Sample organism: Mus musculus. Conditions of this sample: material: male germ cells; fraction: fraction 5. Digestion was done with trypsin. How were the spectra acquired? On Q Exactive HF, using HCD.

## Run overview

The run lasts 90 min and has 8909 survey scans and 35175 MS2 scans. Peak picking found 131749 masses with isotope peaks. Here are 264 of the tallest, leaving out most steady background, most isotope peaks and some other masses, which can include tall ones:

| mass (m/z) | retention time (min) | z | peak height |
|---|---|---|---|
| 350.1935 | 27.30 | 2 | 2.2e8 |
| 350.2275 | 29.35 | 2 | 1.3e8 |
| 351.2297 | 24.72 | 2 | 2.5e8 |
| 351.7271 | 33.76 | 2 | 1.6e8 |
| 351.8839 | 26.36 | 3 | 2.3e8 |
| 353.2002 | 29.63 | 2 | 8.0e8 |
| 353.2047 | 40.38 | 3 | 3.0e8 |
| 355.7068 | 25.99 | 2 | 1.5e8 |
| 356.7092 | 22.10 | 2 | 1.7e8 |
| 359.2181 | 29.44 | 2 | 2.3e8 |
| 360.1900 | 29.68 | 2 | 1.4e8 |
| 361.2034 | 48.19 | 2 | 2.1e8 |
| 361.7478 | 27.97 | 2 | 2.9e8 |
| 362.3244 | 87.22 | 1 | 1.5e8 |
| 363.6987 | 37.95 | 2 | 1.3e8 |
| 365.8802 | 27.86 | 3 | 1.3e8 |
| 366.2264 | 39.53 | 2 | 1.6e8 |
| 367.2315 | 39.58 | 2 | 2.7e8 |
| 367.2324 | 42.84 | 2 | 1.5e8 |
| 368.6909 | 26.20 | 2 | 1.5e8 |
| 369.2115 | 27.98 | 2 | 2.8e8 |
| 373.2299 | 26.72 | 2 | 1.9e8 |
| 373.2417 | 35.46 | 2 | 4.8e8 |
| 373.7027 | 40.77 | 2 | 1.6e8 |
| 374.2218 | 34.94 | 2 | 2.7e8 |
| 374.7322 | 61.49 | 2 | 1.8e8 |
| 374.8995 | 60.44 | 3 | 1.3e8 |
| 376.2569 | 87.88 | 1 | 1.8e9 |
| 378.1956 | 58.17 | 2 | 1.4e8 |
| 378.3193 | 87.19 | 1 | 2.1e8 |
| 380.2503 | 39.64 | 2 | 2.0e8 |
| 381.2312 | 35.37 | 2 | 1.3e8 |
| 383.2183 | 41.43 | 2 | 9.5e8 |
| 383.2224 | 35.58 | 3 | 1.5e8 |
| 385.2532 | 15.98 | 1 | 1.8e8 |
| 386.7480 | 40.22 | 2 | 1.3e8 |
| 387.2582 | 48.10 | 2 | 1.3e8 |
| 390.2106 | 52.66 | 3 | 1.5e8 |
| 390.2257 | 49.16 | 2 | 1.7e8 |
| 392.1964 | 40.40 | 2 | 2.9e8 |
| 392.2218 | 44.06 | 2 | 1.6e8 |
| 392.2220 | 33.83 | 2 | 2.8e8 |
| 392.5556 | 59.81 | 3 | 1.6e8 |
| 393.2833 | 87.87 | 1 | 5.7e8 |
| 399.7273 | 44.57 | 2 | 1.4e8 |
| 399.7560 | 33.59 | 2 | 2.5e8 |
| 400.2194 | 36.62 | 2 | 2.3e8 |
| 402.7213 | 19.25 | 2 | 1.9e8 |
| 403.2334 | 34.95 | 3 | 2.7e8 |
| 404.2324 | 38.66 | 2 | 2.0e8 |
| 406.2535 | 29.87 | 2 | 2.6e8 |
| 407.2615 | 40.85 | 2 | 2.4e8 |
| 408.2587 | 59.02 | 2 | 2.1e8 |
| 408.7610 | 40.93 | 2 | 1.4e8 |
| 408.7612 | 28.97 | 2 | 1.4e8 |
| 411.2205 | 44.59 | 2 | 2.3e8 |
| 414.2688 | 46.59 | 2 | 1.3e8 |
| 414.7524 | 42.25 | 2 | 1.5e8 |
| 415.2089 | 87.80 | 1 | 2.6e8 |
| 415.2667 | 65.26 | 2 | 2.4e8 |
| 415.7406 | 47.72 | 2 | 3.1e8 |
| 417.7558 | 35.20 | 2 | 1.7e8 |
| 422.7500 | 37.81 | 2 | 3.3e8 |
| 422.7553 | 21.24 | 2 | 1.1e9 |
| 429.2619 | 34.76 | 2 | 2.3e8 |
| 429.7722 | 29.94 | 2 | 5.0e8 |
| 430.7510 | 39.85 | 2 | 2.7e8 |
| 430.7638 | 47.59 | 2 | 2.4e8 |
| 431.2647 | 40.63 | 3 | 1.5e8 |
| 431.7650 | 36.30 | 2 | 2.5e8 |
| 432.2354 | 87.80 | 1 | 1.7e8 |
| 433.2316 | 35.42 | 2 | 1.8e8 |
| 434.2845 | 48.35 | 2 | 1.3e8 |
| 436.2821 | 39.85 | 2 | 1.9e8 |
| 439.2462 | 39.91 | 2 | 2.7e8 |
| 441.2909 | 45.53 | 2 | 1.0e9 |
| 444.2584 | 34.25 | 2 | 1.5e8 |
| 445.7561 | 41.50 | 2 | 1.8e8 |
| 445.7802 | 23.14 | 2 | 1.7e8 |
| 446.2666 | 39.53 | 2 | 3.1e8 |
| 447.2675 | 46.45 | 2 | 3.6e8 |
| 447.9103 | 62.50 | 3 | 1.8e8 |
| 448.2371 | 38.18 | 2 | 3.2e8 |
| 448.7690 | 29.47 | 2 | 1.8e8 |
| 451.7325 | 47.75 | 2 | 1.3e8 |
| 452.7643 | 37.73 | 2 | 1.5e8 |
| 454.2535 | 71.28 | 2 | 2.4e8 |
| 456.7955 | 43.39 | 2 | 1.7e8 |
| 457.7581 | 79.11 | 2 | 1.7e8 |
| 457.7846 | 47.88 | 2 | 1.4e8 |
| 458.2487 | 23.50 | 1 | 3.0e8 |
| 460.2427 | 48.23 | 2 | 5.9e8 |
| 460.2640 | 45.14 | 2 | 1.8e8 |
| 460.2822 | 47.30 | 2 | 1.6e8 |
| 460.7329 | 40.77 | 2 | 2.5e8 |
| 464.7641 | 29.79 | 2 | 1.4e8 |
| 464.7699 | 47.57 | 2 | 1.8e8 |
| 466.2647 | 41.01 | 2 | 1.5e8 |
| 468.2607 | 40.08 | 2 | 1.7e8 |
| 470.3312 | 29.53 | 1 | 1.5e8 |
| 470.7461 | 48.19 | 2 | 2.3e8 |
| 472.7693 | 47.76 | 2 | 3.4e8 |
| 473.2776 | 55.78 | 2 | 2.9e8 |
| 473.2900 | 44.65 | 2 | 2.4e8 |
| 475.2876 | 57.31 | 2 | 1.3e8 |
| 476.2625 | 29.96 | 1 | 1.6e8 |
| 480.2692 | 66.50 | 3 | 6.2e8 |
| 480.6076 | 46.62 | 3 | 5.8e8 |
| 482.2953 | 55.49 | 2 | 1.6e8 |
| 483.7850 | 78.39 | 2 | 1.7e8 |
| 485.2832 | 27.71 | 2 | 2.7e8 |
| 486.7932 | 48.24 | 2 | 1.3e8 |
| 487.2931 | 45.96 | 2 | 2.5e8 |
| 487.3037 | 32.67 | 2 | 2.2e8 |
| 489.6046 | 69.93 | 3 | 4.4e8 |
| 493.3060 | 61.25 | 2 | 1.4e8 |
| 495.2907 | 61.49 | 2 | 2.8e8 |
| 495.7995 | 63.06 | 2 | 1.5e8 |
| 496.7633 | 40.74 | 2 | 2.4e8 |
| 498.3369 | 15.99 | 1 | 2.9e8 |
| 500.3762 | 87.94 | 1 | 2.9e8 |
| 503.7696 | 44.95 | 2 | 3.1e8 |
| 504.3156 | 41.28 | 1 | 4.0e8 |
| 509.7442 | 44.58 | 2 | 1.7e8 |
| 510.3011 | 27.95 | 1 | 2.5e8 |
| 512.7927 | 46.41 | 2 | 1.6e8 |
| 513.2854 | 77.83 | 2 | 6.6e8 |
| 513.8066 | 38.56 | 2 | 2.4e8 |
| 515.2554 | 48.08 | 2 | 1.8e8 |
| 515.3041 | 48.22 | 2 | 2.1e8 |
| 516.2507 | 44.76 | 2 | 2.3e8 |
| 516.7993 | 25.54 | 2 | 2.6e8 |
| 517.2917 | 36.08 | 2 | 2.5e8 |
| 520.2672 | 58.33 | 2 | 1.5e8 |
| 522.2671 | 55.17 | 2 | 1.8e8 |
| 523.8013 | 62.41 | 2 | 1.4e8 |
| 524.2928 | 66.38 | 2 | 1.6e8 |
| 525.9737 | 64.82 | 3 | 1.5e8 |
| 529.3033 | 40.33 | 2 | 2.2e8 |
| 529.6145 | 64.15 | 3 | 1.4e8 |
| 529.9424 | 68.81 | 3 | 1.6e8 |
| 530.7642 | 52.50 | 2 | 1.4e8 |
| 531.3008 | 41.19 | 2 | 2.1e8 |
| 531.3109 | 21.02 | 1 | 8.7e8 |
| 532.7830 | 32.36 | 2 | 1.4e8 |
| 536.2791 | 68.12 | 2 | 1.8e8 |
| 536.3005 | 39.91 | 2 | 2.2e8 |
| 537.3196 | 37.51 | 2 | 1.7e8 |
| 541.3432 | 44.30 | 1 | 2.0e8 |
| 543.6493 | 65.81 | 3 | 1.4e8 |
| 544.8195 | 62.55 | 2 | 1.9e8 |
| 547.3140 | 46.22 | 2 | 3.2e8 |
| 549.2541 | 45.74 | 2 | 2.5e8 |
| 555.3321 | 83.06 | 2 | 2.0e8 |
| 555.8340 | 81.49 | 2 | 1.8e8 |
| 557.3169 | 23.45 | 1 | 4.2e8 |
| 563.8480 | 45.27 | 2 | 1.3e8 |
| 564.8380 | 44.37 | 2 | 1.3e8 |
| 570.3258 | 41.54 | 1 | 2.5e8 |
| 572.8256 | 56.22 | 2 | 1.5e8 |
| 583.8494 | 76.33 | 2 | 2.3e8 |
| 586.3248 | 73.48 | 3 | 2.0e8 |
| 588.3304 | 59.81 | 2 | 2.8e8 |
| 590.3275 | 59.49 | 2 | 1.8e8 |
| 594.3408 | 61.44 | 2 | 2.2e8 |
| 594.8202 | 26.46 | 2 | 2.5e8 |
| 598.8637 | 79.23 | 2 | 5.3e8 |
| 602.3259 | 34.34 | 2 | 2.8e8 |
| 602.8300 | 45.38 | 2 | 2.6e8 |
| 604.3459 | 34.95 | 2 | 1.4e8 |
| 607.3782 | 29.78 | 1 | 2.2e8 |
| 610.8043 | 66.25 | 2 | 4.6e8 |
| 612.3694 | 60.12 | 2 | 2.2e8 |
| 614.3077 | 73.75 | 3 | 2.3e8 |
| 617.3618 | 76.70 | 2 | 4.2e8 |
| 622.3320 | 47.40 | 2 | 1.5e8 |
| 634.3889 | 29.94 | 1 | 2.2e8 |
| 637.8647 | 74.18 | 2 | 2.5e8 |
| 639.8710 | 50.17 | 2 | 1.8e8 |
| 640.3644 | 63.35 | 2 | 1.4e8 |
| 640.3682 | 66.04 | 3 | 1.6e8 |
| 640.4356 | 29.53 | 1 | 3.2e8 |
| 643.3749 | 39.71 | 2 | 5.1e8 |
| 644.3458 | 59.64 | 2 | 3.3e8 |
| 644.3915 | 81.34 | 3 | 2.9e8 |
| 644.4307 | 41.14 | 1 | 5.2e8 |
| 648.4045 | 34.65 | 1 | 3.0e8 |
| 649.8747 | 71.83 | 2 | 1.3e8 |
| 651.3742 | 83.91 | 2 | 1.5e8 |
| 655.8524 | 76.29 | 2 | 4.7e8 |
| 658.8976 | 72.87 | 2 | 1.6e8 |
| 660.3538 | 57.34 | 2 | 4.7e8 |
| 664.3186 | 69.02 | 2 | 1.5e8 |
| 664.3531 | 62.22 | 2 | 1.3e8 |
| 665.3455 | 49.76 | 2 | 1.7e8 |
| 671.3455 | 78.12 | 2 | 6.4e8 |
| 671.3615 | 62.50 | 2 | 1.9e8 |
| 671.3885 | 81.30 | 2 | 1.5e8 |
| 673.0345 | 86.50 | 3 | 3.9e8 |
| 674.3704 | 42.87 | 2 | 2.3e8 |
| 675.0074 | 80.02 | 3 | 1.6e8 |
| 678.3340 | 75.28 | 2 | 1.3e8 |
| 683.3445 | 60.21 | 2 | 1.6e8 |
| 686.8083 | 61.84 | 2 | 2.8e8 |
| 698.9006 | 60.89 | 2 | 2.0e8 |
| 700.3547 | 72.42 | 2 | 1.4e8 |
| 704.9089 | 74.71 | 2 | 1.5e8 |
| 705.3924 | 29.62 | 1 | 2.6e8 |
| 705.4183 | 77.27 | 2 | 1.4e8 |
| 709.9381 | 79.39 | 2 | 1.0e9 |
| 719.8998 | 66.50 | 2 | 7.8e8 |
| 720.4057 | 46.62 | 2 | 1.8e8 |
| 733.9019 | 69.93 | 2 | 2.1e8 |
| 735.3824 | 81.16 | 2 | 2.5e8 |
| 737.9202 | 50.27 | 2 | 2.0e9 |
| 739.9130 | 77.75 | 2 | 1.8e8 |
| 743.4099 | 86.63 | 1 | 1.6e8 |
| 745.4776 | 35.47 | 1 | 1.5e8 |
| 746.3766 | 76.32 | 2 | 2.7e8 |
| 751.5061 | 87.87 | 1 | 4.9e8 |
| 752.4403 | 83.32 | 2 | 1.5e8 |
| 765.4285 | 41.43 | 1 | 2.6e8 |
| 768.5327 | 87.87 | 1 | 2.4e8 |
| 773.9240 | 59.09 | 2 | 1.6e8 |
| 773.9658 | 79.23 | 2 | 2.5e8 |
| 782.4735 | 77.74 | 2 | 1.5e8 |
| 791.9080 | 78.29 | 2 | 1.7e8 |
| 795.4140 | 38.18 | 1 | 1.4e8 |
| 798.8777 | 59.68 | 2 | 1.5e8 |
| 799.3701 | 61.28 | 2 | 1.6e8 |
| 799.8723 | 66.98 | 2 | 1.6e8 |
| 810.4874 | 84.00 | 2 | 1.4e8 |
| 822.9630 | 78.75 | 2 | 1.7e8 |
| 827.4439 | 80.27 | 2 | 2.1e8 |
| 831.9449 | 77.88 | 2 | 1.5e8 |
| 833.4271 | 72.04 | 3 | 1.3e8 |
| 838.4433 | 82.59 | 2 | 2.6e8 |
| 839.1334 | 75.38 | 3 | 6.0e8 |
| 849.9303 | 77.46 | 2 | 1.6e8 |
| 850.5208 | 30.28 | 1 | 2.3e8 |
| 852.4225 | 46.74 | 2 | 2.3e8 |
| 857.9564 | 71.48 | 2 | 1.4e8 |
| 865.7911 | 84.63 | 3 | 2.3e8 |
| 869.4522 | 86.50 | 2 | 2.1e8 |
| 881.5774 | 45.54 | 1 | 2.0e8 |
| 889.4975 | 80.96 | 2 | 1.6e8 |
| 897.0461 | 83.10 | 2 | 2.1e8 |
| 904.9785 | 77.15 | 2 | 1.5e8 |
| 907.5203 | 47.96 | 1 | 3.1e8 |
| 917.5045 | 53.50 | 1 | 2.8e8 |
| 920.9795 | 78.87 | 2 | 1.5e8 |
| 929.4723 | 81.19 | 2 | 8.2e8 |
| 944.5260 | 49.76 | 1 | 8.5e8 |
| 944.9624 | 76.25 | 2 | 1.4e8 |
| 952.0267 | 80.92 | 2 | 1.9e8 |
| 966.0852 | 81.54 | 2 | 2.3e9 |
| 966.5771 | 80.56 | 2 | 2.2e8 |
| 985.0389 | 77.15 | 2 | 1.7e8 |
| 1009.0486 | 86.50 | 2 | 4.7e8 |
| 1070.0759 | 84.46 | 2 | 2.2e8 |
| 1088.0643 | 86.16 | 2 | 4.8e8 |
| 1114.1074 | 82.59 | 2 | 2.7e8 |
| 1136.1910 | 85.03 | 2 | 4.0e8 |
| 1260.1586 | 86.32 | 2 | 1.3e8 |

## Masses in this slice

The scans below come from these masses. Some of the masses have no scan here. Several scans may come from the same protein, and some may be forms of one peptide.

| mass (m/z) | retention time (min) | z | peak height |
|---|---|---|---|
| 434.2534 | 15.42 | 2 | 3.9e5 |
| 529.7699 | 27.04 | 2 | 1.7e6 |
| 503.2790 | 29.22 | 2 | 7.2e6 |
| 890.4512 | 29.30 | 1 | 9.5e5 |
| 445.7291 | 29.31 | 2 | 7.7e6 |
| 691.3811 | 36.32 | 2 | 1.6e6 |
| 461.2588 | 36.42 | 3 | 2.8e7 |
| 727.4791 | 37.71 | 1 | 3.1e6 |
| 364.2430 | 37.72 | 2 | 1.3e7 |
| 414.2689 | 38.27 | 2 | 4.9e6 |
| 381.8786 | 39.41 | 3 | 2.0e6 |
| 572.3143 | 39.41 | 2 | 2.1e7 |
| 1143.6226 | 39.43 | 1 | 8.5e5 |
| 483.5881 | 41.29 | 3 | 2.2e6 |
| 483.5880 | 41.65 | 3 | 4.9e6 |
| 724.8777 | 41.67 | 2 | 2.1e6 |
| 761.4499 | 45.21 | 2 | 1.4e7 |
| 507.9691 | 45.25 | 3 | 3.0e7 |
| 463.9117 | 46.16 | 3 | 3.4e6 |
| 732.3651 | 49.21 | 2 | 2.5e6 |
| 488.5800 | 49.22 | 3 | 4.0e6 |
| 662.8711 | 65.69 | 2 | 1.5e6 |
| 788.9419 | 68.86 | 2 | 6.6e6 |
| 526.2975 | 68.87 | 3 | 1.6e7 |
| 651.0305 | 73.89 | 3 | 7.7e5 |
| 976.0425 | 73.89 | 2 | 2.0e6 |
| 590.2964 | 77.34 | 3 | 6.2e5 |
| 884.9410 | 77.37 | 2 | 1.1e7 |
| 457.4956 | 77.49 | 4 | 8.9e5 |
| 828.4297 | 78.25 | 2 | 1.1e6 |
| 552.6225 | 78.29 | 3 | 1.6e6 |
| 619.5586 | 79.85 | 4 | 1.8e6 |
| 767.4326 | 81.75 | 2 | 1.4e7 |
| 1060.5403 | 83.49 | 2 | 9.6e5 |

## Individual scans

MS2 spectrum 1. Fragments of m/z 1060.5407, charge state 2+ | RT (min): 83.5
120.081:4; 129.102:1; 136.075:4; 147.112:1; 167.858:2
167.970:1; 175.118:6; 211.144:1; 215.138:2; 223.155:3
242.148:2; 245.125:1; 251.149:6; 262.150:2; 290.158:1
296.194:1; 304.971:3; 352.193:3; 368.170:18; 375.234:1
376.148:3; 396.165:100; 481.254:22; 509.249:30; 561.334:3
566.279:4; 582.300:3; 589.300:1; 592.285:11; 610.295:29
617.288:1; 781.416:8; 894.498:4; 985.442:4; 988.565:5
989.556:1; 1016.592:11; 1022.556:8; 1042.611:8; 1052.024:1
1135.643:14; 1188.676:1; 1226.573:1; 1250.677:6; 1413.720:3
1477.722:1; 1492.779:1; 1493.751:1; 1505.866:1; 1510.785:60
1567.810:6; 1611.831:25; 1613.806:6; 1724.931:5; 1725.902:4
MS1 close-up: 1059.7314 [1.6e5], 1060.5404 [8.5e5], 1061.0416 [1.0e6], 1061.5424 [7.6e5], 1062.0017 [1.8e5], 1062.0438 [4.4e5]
Fragment matches:
m/z 175.118: y1 +R
m/z 262.150: y2 +S
m/z 375.234: y3 +L
m/z 561.334: y5 +SV
m/z 781.416: y7 +GY
m/z 894.498: y8 +I
m/z 1022.556: y9 +Q
m/z 1135.643: y10 +I
m/z 1250.677: y11 +D
m/z 1413.720: y12 +Y
m/z 1510.785: y13 +P
m/z 1611.831: y14 +T
m/z 1724.931: y15 +I
m/z 396.165: b3 +(-17.03)-QFH
m/z 509.249: b4 +I
m/z 610.295: b5 +T
m/z 985.442: b8 +PYD
m/z 1226.573: b10 +IQ
m/z 245.125: y2-17
m/z 1492.779: y13-18
m/z 1493.751: y13-17
m/z 592.285: b5-18
m/z 368.170: a3
m/z 481.254: a4
m/z 582.300: a5
m/z 1052.024: parent-17^2+
m/z 215.138: int. IT
m/z 223.155: int. HI-28
m/z 242.148: int. IQ
m/z 251.149: int. HI
m/z 376.148: int. PYD
m/z 617.288: int. PYDIQ
m/z 120.081: F immonium
m/z 136.075: Y immonium
Suggested sequence: (-17.03)-QFHITPYDIQIGYSVLSR
Probability: 99%
Source protein: Midasin (Mdn1, A2ANY6)

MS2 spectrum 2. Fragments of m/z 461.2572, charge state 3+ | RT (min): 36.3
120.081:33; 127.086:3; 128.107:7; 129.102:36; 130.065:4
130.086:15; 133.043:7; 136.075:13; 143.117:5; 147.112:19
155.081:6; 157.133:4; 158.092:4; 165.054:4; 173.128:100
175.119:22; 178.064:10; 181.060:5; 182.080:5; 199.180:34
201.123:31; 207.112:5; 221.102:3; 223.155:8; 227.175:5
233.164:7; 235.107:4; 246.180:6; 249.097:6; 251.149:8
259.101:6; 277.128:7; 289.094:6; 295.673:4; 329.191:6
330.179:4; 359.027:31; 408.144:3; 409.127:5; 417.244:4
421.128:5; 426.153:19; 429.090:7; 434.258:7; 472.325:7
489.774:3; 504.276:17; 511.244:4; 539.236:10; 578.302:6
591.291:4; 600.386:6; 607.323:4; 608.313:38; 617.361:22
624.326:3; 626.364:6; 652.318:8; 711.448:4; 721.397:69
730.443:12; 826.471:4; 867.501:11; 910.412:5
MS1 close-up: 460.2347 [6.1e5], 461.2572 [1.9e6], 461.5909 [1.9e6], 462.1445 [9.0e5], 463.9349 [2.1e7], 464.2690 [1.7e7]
Fragment matches:
m/z 147.112: y1 +K
m/z 246.180: y2 +V
m/z 417.244: y4 +GN
m/z 504.276: y5 +S
m/z 617.361: y6 +I
m/z 730.443: y7 +I
m/z 867.501: y8 +H
m/z 434.258: y8^2+
m/z 578.302: y10^2+ +C(+57.02)Q
m/z 227.175: b2 +LI
m/z 652.318: b5 +C(+57.02)QH
m/z 129.102: y1-18
m/z 130.086: y1-17
m/z 489.774: y9-17^2+
m/z 199.180: a2
m/z 624.326: a5
m/z 259.101: int. SGN
m/z 426.153: int. C(+57.02)QH
m/z 539.236: int. IC(+57.02)QH
m/z 133.043: C(cam) immonium
Suggested sequence: LIC(+57.02)QHIISGNVK
Probability: 99%
Source protein: Midasin (Mdn1, A2ANY6)

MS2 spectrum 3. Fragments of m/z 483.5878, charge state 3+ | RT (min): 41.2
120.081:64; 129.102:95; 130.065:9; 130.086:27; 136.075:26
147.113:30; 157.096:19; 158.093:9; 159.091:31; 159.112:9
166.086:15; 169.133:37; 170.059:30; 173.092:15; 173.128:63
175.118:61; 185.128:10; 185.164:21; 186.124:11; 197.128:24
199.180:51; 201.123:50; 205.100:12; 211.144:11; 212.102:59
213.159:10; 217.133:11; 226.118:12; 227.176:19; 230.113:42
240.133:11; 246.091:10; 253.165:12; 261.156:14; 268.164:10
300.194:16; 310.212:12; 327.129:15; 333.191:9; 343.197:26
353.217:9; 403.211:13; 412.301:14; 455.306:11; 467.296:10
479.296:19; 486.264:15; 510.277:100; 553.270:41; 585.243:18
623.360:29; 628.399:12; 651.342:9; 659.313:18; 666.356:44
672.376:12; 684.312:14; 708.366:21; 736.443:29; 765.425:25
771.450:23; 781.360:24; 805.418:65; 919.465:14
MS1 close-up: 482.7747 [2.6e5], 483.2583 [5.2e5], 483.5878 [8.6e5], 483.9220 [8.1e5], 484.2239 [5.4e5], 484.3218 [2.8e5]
Fragment matches:
m/z 147.113: y1 +K
m/z 479.296: y4 +FGK
m/z 651.342: y6 +GD
m/z 708.366: y7 +G
m/z 805.418: y8 +P
m/z 403.211: y8^2+
m/z 919.465: y9 +N
m/z 227.176: b2 +IL
m/z 129.102: y1-18
m/z 130.086: y1-17
m/z 199.180: a2
m/z 212.102: int. PGG
m/z 327.129: int. PGGD
m/z 333.191: int. FGK
m/z 120.081: F immonium
Suggested sequence: ILATMNPGGDFGKK
Probability: 99%
Source protein: Midasin (Mdn1, A2ANY6)

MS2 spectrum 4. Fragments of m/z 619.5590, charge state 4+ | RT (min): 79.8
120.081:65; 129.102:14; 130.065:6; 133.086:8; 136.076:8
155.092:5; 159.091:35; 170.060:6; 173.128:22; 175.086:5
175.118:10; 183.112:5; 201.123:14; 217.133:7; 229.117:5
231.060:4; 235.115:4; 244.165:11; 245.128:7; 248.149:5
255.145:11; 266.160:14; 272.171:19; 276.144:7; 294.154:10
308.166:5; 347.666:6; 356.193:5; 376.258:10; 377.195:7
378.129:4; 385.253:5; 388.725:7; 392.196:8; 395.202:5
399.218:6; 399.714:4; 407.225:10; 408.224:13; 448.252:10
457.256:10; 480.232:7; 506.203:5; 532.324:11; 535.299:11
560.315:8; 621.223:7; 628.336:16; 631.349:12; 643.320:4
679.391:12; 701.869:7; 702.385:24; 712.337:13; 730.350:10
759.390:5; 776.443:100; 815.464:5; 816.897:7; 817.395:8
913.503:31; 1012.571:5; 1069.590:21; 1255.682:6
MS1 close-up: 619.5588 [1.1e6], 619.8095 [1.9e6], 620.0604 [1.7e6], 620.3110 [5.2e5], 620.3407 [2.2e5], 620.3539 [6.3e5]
Fragment matches:
m/z 175.118: y1 +R
m/z 272.171: y2 +P
m/z 385.253: y3 +I
m/z 532.324: y4 +F
m/z 679.391: y5 +F
m/z 776.443: y6 +P
m/z 388.725: y6^2+
m/z 913.503: y7 +H
m/z 457.256: y7^2+
m/z 1012.571: y8 +V
m/z 1069.590: y9 +G
m/z 535.299: y9^2+
m/z 1255.682: y10 +W
m/z 628.336: y10^2+
m/z 701.869: y11^2+ +F
m/z 759.390: y12^2+ +D
m/z 816.897: y13^2+ +D
m/z 266.160: b2 +HK
m/z 395.202: b3 +E
m/z 643.320: b5 +FT
m/z 730.350: b6 +S
m/z 255.145: y2-17
m/z 248.149: b2-18
m/z 377.195: b3-18
m/z 712.337: b6-18
m/z 173.128: int. SI-28
m/z 183.112: int. SI-18
m/z 201.123: int. SI
m/z 217.133: int. PF-28
m/z 229.117: int. ID
m/z 231.060: int. DD
m/z 245.128: int. PF
m/z 294.154: int. GVH
m/z 378.129: int. DDF
m/z 392.196: int. PFF
m/z 408.224: int. FFI
m/z 480.232: int. WGVH
m/z 506.203: int. DFWG
m/z 120.081: F immonium
m/z 159.091: W immonium
m/z 817.395: y13^2+ 13C
Suggested sequence: HKEFTSIDDFWGVHPFFIPR
Probability: 99%
Source protein: Midasin (Mdn1, A2ANY6)

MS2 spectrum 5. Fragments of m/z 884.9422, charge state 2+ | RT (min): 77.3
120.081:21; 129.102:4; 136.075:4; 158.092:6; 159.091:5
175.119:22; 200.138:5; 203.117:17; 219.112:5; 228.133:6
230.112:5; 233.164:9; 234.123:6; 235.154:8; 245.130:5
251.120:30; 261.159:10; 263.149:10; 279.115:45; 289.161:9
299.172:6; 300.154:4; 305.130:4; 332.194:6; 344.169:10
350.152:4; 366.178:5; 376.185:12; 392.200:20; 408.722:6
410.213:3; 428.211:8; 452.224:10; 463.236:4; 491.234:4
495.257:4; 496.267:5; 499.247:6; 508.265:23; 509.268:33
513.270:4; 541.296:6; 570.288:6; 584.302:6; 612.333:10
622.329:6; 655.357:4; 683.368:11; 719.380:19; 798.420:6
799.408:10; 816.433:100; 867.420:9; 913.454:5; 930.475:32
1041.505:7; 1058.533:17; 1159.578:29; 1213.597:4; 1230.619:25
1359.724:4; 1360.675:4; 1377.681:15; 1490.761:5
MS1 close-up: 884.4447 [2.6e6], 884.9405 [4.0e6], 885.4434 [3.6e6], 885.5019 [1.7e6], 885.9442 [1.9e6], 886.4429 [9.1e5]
Fragment matches:
m/z 175.119: y1 +R
m/z 289.161: y3 +GG
m/z 452.224: y4 +Y
m/z 622.329: y6 +GL
m/z 719.380: y7 +P
m/z 816.433: y8 +P
m/z 408.722: y8^2+
m/z 930.475: y9 +N
m/z 1058.533: y10 +Q
m/z 1159.578: y11 +T
m/z 1230.619: y12 +A
m/z 1377.681: y13 +F
m/z 1490.761: y14 +L
m/z 279.115: b2 +FM
m/z 392.200: b3 +L
m/z 158.092: y1-17
m/z 799.408: y8-17
m/z 913.454: y9-17
m/z 1041.505: y10-17
m/z 1213.597: y12-17
m/z 251.120: a2
m/z 219.112: int. FA
m/z 230.112: int. TQ
m/z 233.164: int. LF-28
m/z 245.130: int. ML
m/z 261.159: int. LF
m/z 332.194: int. LFA
m/z 366.178: int. NPPG
m/z 463.236: int. MLFA
m/z 120.081: F immonium
m/z 136.075: Y immonium
Suggested sequence: FMLFATQNPPGLYGGR
Probability: 99%
Source protein: Midasin (Mdn1, A2ANY6)

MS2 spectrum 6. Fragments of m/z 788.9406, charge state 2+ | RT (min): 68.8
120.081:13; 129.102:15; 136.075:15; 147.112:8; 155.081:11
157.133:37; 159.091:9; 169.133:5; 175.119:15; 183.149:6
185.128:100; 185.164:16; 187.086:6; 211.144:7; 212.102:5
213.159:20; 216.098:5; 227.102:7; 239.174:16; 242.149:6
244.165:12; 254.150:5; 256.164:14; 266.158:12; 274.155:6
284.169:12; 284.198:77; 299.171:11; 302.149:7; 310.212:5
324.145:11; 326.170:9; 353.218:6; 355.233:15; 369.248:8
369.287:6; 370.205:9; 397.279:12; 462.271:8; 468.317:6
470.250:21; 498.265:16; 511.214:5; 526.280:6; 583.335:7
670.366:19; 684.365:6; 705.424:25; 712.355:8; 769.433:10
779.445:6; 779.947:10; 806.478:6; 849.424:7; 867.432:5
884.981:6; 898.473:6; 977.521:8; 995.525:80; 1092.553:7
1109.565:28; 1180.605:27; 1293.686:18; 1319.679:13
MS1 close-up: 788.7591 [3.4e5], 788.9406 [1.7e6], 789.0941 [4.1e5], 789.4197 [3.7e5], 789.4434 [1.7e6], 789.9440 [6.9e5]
Fragment matches:
m/z 147.112: y1 +K
m/z 284.169: y2 +H
m/z 470.250: y3 +W
m/z 583.335: y4 +L
m/z 670.366: y5 +S
m/z 769.433: y6 +V
m/z 898.473: y7 +E
m/z 995.525: y8 +P
m/z 498.265: y8^2+
m/z 1109.565: y9 +N
m/z 1180.605: y10 +A
m/z 1293.686: y11 +L
m/z 185.128: b2 +AL
m/z 284.198: b3 +V
m/z 397.279: b4 +L
m/z 468.317: b5 +A
m/z 129.102: y1-18
m/z 266.158: y2-18
m/z 1092.553: y9-17
m/z 977.521: b10-17
m/z 157.133: a2
m/z 369.287: a4
m/z 779.947: parent-18^2+
m/z 185.164: int. LV-28
m/z 212.102: int. NP
m/z 213.159: int. LV
m/z 227.102: int. PE
m/z 299.171: int. LAN
m/z 324.145: int. WH
m/z 326.170: int. PEV
m/z 159.091: W immonium
Suggested sequence: ALVLANPEVSLWHK
Probability: 99%
Source protein: Midasin (Mdn1, A2ANY6)

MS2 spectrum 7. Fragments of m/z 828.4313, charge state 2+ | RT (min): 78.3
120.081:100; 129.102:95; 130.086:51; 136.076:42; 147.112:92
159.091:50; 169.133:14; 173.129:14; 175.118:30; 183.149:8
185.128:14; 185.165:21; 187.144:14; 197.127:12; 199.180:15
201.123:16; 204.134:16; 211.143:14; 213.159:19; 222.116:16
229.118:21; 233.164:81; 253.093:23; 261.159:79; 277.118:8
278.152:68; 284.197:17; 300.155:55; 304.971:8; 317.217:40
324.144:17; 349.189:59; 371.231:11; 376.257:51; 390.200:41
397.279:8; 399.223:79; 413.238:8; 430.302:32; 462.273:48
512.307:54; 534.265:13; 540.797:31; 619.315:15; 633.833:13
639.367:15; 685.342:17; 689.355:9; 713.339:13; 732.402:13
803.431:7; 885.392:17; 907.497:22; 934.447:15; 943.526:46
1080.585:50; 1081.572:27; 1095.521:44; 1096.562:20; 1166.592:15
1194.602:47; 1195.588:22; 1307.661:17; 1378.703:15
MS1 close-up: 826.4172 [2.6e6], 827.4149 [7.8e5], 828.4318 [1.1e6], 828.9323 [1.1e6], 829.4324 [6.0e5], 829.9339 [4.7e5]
Fragment matches:
m/z 147.112: y1 +K
m/z 278.152: y2 +M
m/z 349.189: y3 +A
m/z 462.273: y4 +L
m/z 943.526: y9
m/z 1080.585: y10 +H
m/z 540.797: y10^2+
m/z 633.833: y11^2+ +W
m/z 261.159: b2 +LF
m/z 390.200: b3 +E
m/z 713.339: b5 +WH
m/z 885.392: b7 +DG
m/z 1095.521: b9 +PL
m/z 1194.602: b10 +V
m/z 1307.661: b11 +L
m/z 1378.703: b12 +A
m/z 129.102: y1-18
m/z 130.086: y1-17
m/z 689.355: y12-18^2+
m/z 233.164: a2
m/z 685.342: a5
m/z 1166.592: a10
m/z 183.149: int. PL-28
m/z 185.128: int. LA
m/z 185.165: int. LV-28
m/z 211.143: int. PL
m/z 213.159: int. LV
m/z 253.093: int. HD
m/z 277.118: int. FE
m/z 284.197: int. VLA
m/z 324.144: int. WH
m/z 397.279: int. LVLA
m/z 120.081: F immonium
m/z 159.091: W immonium
Suggested sequence: LFEWHDGPLVLAMK
Probability: 99%
Source protein: Midasin (Mdn1, A2ANY6)

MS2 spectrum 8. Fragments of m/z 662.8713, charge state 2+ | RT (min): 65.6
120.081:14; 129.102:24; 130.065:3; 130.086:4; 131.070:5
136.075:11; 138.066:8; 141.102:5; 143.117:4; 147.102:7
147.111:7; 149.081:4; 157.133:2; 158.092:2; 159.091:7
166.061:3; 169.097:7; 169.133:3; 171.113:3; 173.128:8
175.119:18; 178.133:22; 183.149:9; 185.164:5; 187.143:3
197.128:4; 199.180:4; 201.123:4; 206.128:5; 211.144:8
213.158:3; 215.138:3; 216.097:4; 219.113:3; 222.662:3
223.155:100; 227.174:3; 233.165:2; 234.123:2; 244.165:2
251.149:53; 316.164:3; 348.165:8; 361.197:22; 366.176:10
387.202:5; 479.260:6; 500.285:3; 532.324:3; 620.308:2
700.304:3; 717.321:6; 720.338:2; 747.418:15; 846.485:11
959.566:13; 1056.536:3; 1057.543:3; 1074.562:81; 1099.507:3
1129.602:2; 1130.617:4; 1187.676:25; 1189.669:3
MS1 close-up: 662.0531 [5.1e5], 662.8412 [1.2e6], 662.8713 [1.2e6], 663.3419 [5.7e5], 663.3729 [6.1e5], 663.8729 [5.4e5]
Fragment matches:
m/z 175.119: y1 +R
m/z 532.324: y4 +MII
m/z 747.418: y6 +SQ
m/z 846.485: y7 +V
m/z 959.566: y8 +L
m/z 1187.676: y10 +LD
m/z 251.149: b2 +HL
m/z 366.176: b3 +D
m/z 479.260: b4 +L
m/z 158.092: y1-17
m/z 348.165: b3-18
m/z 223.155: a2
m/z 185.164: int. LV-28
m/z 199.180: int. II-28
m/z 213.158: int. LV
m/z 216.097: int. SQ
m/z 227.174: int. II
Suggested sequence: HLDLVSQMIIR
Probability: 99%
Source protein: Midasin (Mdn1, A2ANY6)

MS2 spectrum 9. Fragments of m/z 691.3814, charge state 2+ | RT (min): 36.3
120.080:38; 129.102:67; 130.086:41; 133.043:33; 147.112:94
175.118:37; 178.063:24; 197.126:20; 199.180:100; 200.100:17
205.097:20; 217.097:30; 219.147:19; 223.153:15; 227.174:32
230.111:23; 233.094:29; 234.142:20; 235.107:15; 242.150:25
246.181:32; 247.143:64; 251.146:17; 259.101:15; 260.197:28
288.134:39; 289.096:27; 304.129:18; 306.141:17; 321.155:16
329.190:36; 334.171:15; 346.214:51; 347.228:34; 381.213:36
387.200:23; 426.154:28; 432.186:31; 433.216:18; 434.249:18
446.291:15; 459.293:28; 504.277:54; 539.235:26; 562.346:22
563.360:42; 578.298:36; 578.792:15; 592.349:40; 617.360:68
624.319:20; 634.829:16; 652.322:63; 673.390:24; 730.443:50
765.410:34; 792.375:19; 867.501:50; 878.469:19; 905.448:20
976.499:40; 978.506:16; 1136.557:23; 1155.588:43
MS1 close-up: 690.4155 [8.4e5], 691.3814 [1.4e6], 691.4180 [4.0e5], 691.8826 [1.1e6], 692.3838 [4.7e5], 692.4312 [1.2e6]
The same neutral mass as scan 2, at another charge and at about the same time. The peaks in common include scan 2's b5, y1, y2, y5, y6, y7, y8 and y10^2+.
Fragment matches:
m/z 147.112: y1 +K
m/z 246.181: y2 +V
m/z 504.277: y5 +SGN
m/z 617.360: y6 +I
m/z 730.443: y7 +I
m/z 867.501: y8 +H
m/z 1155.588: y10 +C(+57.02)Q
m/z 578.298: y10^2+
m/z 227.174: b2 +LI
m/z 387.200: b3 +C(+57.02)
m/z 652.322: b5 +QH
m/z 765.410: b6 +I
m/z 129.102: y1-18
m/z 130.086: y1-17
m/z 199.180: a2
m/z 259.101: int. SGN
m/z 426.154: int. C(+57.02)QH
m/z 539.235: int. IC(+57.02)QH
m/z 133.043: C(cam) immonium
Suggested sequence: LIC(+57.02)QHIISGNVK
Probability: 99%
Source protein: Midasin (Mdn1, A2ANY6)

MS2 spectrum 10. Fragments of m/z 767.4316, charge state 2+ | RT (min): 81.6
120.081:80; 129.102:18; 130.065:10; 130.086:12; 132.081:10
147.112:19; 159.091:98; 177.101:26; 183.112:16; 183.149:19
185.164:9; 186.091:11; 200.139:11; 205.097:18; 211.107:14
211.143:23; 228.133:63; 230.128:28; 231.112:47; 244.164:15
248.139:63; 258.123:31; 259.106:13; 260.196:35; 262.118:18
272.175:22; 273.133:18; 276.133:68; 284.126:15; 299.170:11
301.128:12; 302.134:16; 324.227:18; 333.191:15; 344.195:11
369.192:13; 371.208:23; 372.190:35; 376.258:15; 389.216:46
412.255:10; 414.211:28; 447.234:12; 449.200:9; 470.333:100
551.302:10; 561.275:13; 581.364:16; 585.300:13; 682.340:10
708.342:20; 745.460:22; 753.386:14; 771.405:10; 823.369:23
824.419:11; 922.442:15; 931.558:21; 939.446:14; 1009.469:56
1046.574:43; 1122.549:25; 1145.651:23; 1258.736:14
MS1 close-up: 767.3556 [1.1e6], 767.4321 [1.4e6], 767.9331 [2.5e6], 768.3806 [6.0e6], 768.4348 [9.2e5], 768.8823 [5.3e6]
Fragment matches:
m/z 147.112: y1 +K
m/z 260.196: y2 +L
m/z 470.333: y4 +PI
m/z 745.460: y6 +FQ
m/z 931.558: y8 +SV
m/z 1046.574: y9 +D
m/z 1145.651: y10 +V
m/z 1258.736: y11 +L
m/z 276.133: b2 +QF
m/z 389.216: b3 +L
m/z 129.102: y1-18
m/z 130.086: y1-17
m/z 581.364: y5-17
m/z 258.123: b2-18
m/z 259.106: b2-17
m/z 371.208: b3-18
m/z 372.190: b3-17
m/z 585.300: b5-18
m/z 771.405: b7-18
m/z 248.139: a2
m/z 183.149: int. PI-28
m/z 211.143: int. PI
m/z 302.134: int. VDS
m/z 324.227: int. PIL
m/z 449.200: int. DSVF
m/z 120.081: F immonium
Suggested sequence: QFLVDSVFQPILK
Probability: 99%
Source protein: Midasin (Mdn1, A2ANY6)

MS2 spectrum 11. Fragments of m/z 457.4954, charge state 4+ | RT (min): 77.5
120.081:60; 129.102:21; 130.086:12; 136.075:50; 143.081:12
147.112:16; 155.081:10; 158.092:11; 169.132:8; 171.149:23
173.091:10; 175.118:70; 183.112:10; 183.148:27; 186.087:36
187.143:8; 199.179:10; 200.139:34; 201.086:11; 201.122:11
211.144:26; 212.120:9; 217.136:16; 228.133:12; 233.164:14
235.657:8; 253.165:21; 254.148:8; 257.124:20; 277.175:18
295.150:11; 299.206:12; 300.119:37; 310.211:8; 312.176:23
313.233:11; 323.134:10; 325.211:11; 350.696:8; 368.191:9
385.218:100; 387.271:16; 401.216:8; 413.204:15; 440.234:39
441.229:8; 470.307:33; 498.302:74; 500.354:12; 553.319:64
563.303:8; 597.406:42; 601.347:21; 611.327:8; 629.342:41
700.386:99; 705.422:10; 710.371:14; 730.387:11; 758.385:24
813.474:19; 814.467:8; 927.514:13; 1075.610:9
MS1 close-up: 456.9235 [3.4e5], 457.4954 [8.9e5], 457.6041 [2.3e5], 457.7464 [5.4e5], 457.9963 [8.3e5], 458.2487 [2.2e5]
Fragment matches:
m/z 175.118: y1 +R
m/z 312.176: y2 +H
m/z 440.234: y3 +Q
m/z 553.319: y4 +L
m/z 700.386: y5 +F
m/z 350.696: y5^2+
m/z 813.474: y6 +I
m/z 927.514: y7 +N
m/z 385.218: b3 +LRD
m/z 498.302: b4 +L
m/z 629.342: b5 +M
m/z 758.385: b6 +E
m/z 158.092: y1-17
m/z 295.150: y2-17
m/z 253.165: b2-17
m/z 368.191: b3-17
m/z 611.327: b5-18
m/z 470.307: a4
m/z 601.347: a5
m/z 730.387: a6
m/z 143.081: int. AA
m/z 173.091: int. EA-28
m/z 186.087: int. AN
m/z 200.139: int. NI-28
m/z 201.086: int. EA
m/z 228.133: int. NI
m/z 257.124: int. AAN
m/z 120.081: F immonium
Suggested sequence: LRDLMEAANIFLQHR
Probability: 99%
Source protein: Midasin (Mdn1, A2ANY6)

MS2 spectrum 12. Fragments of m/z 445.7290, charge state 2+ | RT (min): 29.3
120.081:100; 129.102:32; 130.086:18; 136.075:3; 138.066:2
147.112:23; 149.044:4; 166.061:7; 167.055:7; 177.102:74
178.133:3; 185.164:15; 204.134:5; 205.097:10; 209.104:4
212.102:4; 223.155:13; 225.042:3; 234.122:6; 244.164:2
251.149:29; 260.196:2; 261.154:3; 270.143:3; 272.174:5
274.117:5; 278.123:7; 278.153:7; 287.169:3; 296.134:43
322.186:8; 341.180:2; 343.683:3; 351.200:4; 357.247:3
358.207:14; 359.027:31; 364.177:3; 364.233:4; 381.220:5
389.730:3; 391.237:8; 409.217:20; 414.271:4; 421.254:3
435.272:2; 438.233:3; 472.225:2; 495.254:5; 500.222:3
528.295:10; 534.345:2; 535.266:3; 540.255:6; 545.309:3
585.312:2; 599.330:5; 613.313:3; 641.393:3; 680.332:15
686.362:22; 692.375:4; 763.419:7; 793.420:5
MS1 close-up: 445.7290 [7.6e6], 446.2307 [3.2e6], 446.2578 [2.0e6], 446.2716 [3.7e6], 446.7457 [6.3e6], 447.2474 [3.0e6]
Fragment matches:
m/z 147.112: y1 +K
m/z 278.153: y2 +M
m/z 391.237: y3 +L
m/z 528.295: y4 +H
m/z 599.330: y5 +A
m/z 686.362: y6 +S
m/z 343.683: y6^2+
m/z 205.097: b2 +GF
m/z 500.222: b5 +SAH
m/z 613.313: b6 +L
m/z 129.102: y1-18
m/z 130.086: y1-17
m/z 274.117: b3-18
m/z 177.102: a2
m/z 472.225: a5
m/z 585.312: a6
m/z 209.104: int. AH
m/z 223.155: int. HL-28
m/z 251.149: int. HL
m/z 278.123: int. SAH-18
m/z 296.134: int. SAH
m/z 322.186: int. AHL
m/z 409.217: int. SAHL
m/z 120.081: F immonium
Suggested sequence: GFSAHLMK
Probability: 99%
Source protein: Midasin (Mdn1, A2ANY6)
Likely co-fragmented peptide: KAFMGPLK, charge 2, m/z 446.26; its peaks: y2 260.196, y3 357.247, y4 414.271, b5 535.266, y5 545.309, y6 692.375, y7 763.419

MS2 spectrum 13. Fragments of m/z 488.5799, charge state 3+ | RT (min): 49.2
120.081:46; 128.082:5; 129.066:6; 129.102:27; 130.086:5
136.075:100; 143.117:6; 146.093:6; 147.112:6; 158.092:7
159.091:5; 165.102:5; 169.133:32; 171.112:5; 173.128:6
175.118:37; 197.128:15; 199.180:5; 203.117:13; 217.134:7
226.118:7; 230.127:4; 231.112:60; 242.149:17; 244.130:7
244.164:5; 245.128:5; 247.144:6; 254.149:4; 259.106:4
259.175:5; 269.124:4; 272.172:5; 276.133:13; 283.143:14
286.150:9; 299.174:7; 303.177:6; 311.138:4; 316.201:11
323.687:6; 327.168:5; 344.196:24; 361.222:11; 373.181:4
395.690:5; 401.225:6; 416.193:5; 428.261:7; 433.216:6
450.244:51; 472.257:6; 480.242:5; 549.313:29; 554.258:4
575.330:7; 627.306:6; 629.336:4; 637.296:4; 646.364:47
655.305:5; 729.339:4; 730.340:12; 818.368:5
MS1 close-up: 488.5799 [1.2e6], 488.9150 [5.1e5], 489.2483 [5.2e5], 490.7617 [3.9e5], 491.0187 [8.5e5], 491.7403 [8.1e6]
Fragment matches:
m/z 175.118: y1 +R
m/z 303.177: y2 +Q
m/z 450.244: y3 +F
m/z 549.313: y4 +V
m/z 646.364: y5 +P
m/z 323.687: y5^2+
m/z 311.138: b2 +YF
m/z 554.258: b4 +KD
m/z 655.305: b5 +T
m/z 818.368: b6 +Y
m/z 158.092: y1-17
m/z 286.150: y2-17
m/z 433.216: y3-17
m/z 629.336: y5-17
m/z 637.296: b5-18
m/z 283.143: a2
m/z 169.133: int. PV-28
m/z 197.128: int. PV
m/z 244.130: int. KD
m/z 247.144: int. VF
m/z 276.133: int. FQ
m/z 344.196: int. PVF
m/z 472.257: int. PVFQ
m/z 120.081: F immonium
m/z 136.075: Y immonium
Suggested sequence: YFKDTYPVFQR
Probability: 99%
Source protein: Midasin (Mdn1, A2ANY6)

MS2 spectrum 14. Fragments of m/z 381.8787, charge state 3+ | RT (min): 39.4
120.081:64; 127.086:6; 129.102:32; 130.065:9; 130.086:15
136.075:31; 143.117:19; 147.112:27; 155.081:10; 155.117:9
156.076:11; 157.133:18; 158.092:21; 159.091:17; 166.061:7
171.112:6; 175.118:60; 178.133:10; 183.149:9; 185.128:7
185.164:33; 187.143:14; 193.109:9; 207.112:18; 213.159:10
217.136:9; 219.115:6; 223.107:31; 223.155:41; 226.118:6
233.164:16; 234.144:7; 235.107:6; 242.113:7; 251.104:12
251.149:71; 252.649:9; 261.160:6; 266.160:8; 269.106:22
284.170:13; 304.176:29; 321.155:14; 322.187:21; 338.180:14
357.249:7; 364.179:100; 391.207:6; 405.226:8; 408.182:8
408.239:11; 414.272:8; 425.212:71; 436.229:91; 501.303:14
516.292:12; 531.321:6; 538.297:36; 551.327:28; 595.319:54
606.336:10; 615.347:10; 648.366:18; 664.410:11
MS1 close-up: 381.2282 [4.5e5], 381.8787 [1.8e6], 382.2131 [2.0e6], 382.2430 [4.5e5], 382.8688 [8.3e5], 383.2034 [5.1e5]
Fragment matches:
m/z 175.118: y1 +R
m/z 338.180: y2 +Y
m/z 425.212: y3 +S
m/z 538.297: y4 +L
m/z 595.319: y5 +G
m/z 251.149: b2 +HL
m/z 322.187: b3 +A
m/z 436.229: b4 +N
m/z 606.336: b6 +IG
m/z 158.092: y1-17
m/z 321.155: y2-17
m/z 408.182: y3-17
m/z 304.176: b3-18
m/z 223.155: a2
m/z 143.117: int. IG-28
m/z 157.133: int. LA-28
m/z 171.112: int. IG
m/z 185.128: int. LA
m/z 223.107: int. SY-28
m/z 251.104: int. SY
m/z 136.075: Y immonium
Suggested sequence: HLANIGLSYR
Probability: 99%
Source protein: Midasin (Mdn1, A2ANY6)

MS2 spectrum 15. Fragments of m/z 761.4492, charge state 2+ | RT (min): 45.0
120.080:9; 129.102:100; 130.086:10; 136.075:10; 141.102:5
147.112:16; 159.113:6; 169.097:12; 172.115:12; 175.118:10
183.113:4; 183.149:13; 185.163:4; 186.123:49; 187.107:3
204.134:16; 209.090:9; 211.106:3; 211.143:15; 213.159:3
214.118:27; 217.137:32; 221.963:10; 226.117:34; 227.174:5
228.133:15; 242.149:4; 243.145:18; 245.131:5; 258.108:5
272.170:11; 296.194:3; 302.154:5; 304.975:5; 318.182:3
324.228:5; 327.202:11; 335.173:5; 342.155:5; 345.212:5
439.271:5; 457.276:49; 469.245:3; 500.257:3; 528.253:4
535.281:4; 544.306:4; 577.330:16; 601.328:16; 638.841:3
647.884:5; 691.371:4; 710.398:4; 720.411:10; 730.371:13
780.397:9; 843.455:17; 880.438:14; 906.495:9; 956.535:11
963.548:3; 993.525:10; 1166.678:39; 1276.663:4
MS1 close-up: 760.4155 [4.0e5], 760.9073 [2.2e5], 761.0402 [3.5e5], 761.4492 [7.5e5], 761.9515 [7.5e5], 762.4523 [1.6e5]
Fragment matches:
m/z 147.112: y1 +K
m/z 204.134: y2 +G
m/z 457.276: y5 +PGV
m/z 544.306: y6 +S
m/z 601.328: y7 +G
m/z 730.371: y8 +E
m/z 843.455: y9 +L
m/z 956.535: y10 +L
m/z 1166.678: y12 +PI
m/z 647.884: y13^2+ +K
m/z 228.133: b2 +LN
m/z 129.102: y1-18
m/z 130.086: y1-17
m/z 186.123: y2-18
m/z 187.107: y2-17
m/z 211.106: b2-17
m/z 214.118: int. GVG
m/z 324.228: int. PIL
Suggested sequence: LNKPILLEGSPGVGK
Probability: 99%
Source protein: Midasin (Mdn1, A2ANY6)

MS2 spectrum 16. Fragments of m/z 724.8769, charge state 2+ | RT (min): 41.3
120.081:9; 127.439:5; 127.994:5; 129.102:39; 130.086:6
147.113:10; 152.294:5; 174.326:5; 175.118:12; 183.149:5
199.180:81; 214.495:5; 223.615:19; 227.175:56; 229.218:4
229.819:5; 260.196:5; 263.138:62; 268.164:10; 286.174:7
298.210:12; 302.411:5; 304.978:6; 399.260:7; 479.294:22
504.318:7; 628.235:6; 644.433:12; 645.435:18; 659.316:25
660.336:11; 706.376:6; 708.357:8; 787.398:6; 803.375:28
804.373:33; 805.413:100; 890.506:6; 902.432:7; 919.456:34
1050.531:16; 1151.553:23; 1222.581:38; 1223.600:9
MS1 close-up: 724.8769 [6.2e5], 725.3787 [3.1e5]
Same neutral mass as scan 3, at another charge and at about the same time. The peaks in common include that scan's b2, y1, y4, y7, y8 and y9.
Fragment matches:
m/z 147.113: y1 +K
m/z 479.294: y4 +FGK
m/z 708.357: y7 +GGD
m/z 805.413: y8 +P
m/z 919.456: y9 +N
m/z 1151.553: y11 +TM
m/z 1222.581: y12 +A
m/z 227.175: b2 +IL
m/z 298.210: b3 +A
m/z 399.260: b4 +T
m/z 129.102: y1-18
m/z 130.086: y1-17
m/z 787.398: y8-18
m/z 902.432: y9-17
m/z 199.180: a2
m/z 268.164: int. LAT-18
m/z 286.174: int. LAT
m/z 120.081: F immonium
Suggested sequence: ILATMNPGGDFGKK
Probability: 99%
Source protein: Midasin (Mdn1, A2ANY6)

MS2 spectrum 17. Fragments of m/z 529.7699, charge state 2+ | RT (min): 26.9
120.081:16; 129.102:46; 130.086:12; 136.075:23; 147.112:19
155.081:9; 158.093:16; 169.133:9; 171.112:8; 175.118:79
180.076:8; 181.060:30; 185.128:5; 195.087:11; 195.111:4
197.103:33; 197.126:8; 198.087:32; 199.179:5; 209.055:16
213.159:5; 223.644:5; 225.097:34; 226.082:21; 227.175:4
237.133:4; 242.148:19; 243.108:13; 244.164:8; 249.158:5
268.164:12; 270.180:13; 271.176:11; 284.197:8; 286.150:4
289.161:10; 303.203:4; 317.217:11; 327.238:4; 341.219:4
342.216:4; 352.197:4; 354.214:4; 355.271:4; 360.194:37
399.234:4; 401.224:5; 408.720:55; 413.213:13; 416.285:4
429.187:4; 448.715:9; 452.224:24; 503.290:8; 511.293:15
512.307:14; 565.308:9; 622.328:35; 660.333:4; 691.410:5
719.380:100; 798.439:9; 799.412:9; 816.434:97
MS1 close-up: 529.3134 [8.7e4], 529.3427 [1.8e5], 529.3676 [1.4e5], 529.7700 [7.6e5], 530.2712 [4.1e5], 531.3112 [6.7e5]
Compared with scan 5, the neutral mass is about 710.34 Da lighter. Shared peaks include scan 5's y1, y3, y4, y6, y7, y8 and y8^2+.
Fragment matches:
m/z 175.118: y1 +R
m/z 289.161: y3 +GG
m/z 452.224: y4 +Y
m/z 565.308: y5 +L
m/z 622.328: y6 +G
m/z 719.380: y7 +P
m/z 360.194: y7^2+
m/z 816.434: y8 +P
m/z 408.720: y8^2+
m/z 243.108: b2 +QN
m/z 158.093: y1-17
m/z 799.412: y8-17
m/z 225.097: b2-18
m/z 226.082: b2-17
m/z 155.081: int. PG
m/z 171.112: int. GL
m/z 195.111: int. PP
m/z 268.164: int. PGL
m/z 136.075: Y immonium
Suggested sequence: QNPPGLYGGR
Probability: 99%
Source protein: Midasin (Mdn1, A2ANY6)

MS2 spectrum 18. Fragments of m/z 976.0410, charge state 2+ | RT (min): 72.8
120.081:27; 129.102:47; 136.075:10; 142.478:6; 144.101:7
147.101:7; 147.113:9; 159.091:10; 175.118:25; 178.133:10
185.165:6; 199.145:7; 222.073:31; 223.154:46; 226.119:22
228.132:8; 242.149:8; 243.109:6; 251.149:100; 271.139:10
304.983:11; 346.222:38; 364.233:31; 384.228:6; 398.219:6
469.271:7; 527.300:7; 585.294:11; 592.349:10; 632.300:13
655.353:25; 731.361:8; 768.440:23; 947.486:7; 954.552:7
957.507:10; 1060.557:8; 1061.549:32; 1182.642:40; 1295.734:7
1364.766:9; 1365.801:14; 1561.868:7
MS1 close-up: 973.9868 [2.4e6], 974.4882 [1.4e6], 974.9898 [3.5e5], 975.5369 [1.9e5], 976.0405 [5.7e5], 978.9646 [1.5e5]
Fragment matches:
m/z 147.113: y1 +K
m/z 632.300: y5
m/z 731.361: y6 +V
m/z 1182.642: y10
m/z 1295.734: y11 +I
m/z 251.149: b2 +HL
m/z 364.233: b3 +I
m/z 527.300: b4 +Y
m/z 655.353: b5 +Q
m/z 768.440: b6 +I
m/z 129.102: y1-18
m/z 346.222: b3-18
m/z 223.154: a2
m/z 226.119: int. PQ
m/z 242.149: int. QI
m/z 243.109: int. NQ
m/z 136.075: Y immonium
Suggested sequence: HLIYQIPQLLVNQENK isolated at M+1
Probability: 99%
Source protein: Midasin (Mdn1, A2ANY6)

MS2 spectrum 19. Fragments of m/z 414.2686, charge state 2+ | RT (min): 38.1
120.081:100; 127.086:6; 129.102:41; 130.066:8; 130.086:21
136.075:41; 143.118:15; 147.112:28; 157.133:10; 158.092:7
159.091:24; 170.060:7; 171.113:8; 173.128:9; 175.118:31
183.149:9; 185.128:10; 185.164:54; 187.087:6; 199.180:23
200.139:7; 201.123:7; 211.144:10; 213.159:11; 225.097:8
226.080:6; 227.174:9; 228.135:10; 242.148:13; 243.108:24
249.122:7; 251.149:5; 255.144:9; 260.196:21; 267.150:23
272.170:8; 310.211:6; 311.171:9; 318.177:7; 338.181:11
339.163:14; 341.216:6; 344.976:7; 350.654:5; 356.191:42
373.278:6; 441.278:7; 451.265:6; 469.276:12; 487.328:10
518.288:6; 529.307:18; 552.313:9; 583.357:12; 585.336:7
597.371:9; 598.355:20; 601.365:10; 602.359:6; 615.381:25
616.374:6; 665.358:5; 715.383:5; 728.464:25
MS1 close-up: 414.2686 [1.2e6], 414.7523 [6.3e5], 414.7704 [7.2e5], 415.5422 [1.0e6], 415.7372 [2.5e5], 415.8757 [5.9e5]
Fragment matches:
m/z 147.112: y1 +K
m/z 260.196: y2 +I
m/z 373.278: y3 +I
m/z 615.381: y5 +QN
m/z 728.464: y6 +L
m/z 213.159: b2 +VL
m/z 341.216: b3 +Q
m/z 129.102: y1-18
m/z 130.086: y1-17
m/z 598.355: y5-17
m/z 185.164: a2
m/z 356.191: int. LQN
m/z 469.276: int. LQNI
Suggested sequence: VLQNIIK
Probability: 50%
Also possible: VLQNLLK, probability 50%
Mass alone cannot separate the I and L versions.
Source protein: Midasin (Mdn1, A2ANY6) (or a close relative)

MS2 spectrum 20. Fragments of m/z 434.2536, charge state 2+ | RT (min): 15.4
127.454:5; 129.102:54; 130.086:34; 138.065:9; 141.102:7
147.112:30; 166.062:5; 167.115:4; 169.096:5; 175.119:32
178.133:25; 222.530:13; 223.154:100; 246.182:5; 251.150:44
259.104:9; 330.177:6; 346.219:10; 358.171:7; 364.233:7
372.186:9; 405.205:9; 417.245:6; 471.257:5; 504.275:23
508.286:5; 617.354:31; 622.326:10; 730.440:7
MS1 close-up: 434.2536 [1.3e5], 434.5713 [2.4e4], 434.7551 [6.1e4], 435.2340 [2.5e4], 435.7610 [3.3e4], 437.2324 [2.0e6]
Against scan 9, the neutral mass is about 514.26 Da lighter. The peaks in common include scan 9's y1, y2, y5, y6 and y7. Shifted by that mass: that scan's b6 to 251.150 (b2 here).
Fragment matches:
m/z 147.112: y1 +K
m/z 246.182: y2 +V
m/z 417.245: y4 +GN
m/z 504.275: y5 +S
m/z 617.354: y6 +I
m/z 730.440: y7 +I
m/z 251.150: b2 +HI
m/z 364.233: b3 +I
m/z 508.286: b5 +SG
m/z 622.326: b6 +N
m/z 129.102: y1-18
m/z 130.086: y1-17
m/z 346.219: b3-18
m/z 223.154: a2
m/z 259.104: int. SGN
m/z 358.171: int. SGNV
m/z 372.186: int. ISGN
Suggested sequence: HIISGNVK
Probability: 99%
Source protein: Midasin (Mdn1, A2ANY6)

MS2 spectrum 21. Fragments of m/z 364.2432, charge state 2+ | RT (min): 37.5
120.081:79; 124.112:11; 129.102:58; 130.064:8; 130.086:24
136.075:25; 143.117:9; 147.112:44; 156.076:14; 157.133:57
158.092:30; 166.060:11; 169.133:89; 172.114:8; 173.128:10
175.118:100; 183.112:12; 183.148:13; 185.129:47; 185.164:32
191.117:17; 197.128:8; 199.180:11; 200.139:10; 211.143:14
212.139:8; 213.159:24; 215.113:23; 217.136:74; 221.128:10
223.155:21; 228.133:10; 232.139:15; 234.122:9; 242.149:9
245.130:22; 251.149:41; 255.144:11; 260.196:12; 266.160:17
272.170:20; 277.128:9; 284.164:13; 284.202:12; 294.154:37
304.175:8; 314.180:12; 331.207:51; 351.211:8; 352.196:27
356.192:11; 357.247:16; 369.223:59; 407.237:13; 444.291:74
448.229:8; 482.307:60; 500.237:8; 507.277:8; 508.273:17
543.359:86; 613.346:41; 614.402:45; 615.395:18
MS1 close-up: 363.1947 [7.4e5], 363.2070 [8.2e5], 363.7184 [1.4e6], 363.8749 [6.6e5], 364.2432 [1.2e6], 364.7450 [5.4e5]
Fragment matches:
m/z 175.118: y1 +R
m/z 232.139: y2 +G
m/z 331.207: y3 +V
m/z 444.291: y4 +L
m/z 543.359: y5 +V
m/z 614.402: y6 +A
m/z 185.129: b2 +LA
m/z 158.092: y1-17
m/z 215.113: y2-17
m/z 314.180: y3-17
m/z 157.133: a2
Suggested sequence: LAVLVGR
Probability: 99%
Source protein: Midasin (Mdn1, A2ANY6)

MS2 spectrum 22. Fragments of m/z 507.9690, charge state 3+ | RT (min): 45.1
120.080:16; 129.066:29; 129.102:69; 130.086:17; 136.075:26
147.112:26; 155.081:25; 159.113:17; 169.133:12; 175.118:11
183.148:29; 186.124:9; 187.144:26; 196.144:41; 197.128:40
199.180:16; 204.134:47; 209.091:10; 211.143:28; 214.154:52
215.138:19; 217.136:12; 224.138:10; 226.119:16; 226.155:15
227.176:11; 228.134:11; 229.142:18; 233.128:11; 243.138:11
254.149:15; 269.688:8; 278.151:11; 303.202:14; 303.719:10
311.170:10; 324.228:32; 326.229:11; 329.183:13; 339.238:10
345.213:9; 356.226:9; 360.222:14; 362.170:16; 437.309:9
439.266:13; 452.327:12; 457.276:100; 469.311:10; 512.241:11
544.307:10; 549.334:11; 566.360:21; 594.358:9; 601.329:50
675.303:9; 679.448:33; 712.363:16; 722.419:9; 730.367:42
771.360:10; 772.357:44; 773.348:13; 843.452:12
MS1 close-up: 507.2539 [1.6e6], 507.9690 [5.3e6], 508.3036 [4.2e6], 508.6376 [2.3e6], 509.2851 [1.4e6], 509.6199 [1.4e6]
Same neutral mass as scan 15, at another charge and at about the same time. The peaks in common include that scan's b2, y1, y2, y5, y6, y7, y8 and y9.
Fragment matches:
m/z 147.112: y1 +K
m/z 204.134: y2 +G
m/z 303.202: y3 +V
m/z 360.222: y4 +G
m/z 457.276: y5 +P
m/z 229.142: y5^2+
m/z 544.307: y6 +S
m/z 601.329: y7 +G
m/z 730.367: y8 +E
m/z 843.452: y9 +L
m/z 228.134: b2 +LN
m/z 356.226: b3 +K
m/z 566.360: b5 +PI
m/z 679.448: b6 +L
m/z 129.102: y1-18
m/z 130.086: y1-17
m/z 186.124: y2-18
m/z 712.363: y8-18
m/z 549.334: b5-17
m/z 254.149: int. PGV
m/z 311.170: int. PGVG
m/z 324.228: int. PIL
m/z 339.238: int. KPI
m/z 437.309: int. PILL
Suggested sequence: LNKPILLEGSPGVGK
Probability: 99%
Source protein: Midasin (Mdn1, A2ANY6)

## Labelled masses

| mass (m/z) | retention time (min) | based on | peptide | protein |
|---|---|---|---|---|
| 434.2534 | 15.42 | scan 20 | HIISGNVK | Mdn1 |
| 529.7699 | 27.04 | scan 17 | QNPPGLYGGR | Mdn1 |
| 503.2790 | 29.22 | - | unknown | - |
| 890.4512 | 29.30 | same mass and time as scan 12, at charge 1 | GFSAHLMK | Mdn1 |
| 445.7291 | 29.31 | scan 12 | GFSAHLMK | Mdn1 |
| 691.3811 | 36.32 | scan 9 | LIC(+57.02)QHIISGNVK | Mdn1 |
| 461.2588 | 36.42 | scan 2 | LIC(+57.02)QHIISGNVK | Mdn1 |
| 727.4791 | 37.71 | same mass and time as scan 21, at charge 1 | LAVLVGR | Mdn1 |
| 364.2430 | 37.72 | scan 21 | LAVLVGR | Mdn1 |
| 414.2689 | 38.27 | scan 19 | VLQNIIK (I or L uncertain) | Mdn1 (or a close relative) |
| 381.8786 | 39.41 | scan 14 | HLANIGLSYR | Mdn1 |
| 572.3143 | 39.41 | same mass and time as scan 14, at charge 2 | HLANIGLSYR | Mdn1 |
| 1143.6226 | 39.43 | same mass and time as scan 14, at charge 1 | HLANIGLSYR | Mdn1 |
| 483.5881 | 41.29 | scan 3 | ILATMNPGGDFGKK | Mdn1 |
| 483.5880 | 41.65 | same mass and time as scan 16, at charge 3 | ILATMNPGGDFGKK | Mdn1 |
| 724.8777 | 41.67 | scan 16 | ILATMNPGGDFGKK | Mdn1 |
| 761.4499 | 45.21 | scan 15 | LNKPILLEGSPGVGK | Mdn1 |
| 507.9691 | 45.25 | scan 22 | LNKPILLEGSPGVGK | Mdn1 |
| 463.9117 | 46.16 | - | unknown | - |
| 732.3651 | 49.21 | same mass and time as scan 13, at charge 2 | YFKDTYPVFQR | Mdn1 |
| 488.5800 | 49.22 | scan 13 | YFKDTYPVFQR | Mdn1 |
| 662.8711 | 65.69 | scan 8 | HLDLVSQMIIR | Mdn1 |
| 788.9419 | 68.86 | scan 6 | ALVLANPEVSLWHK | Mdn1 |
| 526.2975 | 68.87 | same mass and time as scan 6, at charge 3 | ALVLANPEVSLWHK | Mdn1 |
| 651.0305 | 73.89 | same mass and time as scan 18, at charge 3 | HLIYQIPQLLVNQENK isolated at M+1 | Mdn1 |
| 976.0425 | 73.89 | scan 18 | HLIYQIPQLLVNQENK isolated at M+1 | Mdn1 |
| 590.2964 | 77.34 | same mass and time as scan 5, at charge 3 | FMLFATQNPPGLYGGR | Mdn1 |
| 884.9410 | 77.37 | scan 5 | FMLFATQNPPGLYGGR | Mdn1 |
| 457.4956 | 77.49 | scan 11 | LRDLMEAANIFLQHR | Mdn1 |
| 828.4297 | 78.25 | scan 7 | LFEWHDGPLVLAMK | Mdn1 |
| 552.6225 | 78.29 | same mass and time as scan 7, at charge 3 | LFEWHDGPLVLAMK | Mdn1 |
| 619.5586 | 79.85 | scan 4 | HKEFTSIDDFWGVHPFFIPR | Mdn1 |
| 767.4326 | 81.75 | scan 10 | QFLVDSVFQPILK | Mdn1 |
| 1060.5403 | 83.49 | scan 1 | (-17.03)-QFHITPYDIQIGYSVLSR | Mdn1 |

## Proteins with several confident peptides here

- Scans 1, 2, 3, 4, 5, 6, 7, 8, 9, 10, 11, 12, 13, 14, 15, 16, 17, 18, 19, 20, 21 and 22: 19 peptides of Midasin (Mdn1, A2ANY6). These scans cover residues 115-125, 145-159, 234-247, 1005-1016, 1185-1200, 1368-1374, 1442-1455, 1512-1525, 1689-1708, 1740-1754, 2005-2022, 2749-2764, 3356-3362, 3791-3801, 4124-4133, 4218-4225 and 5260-5272 of its 5589 residues. 1 of the peptides could also come from a close relative.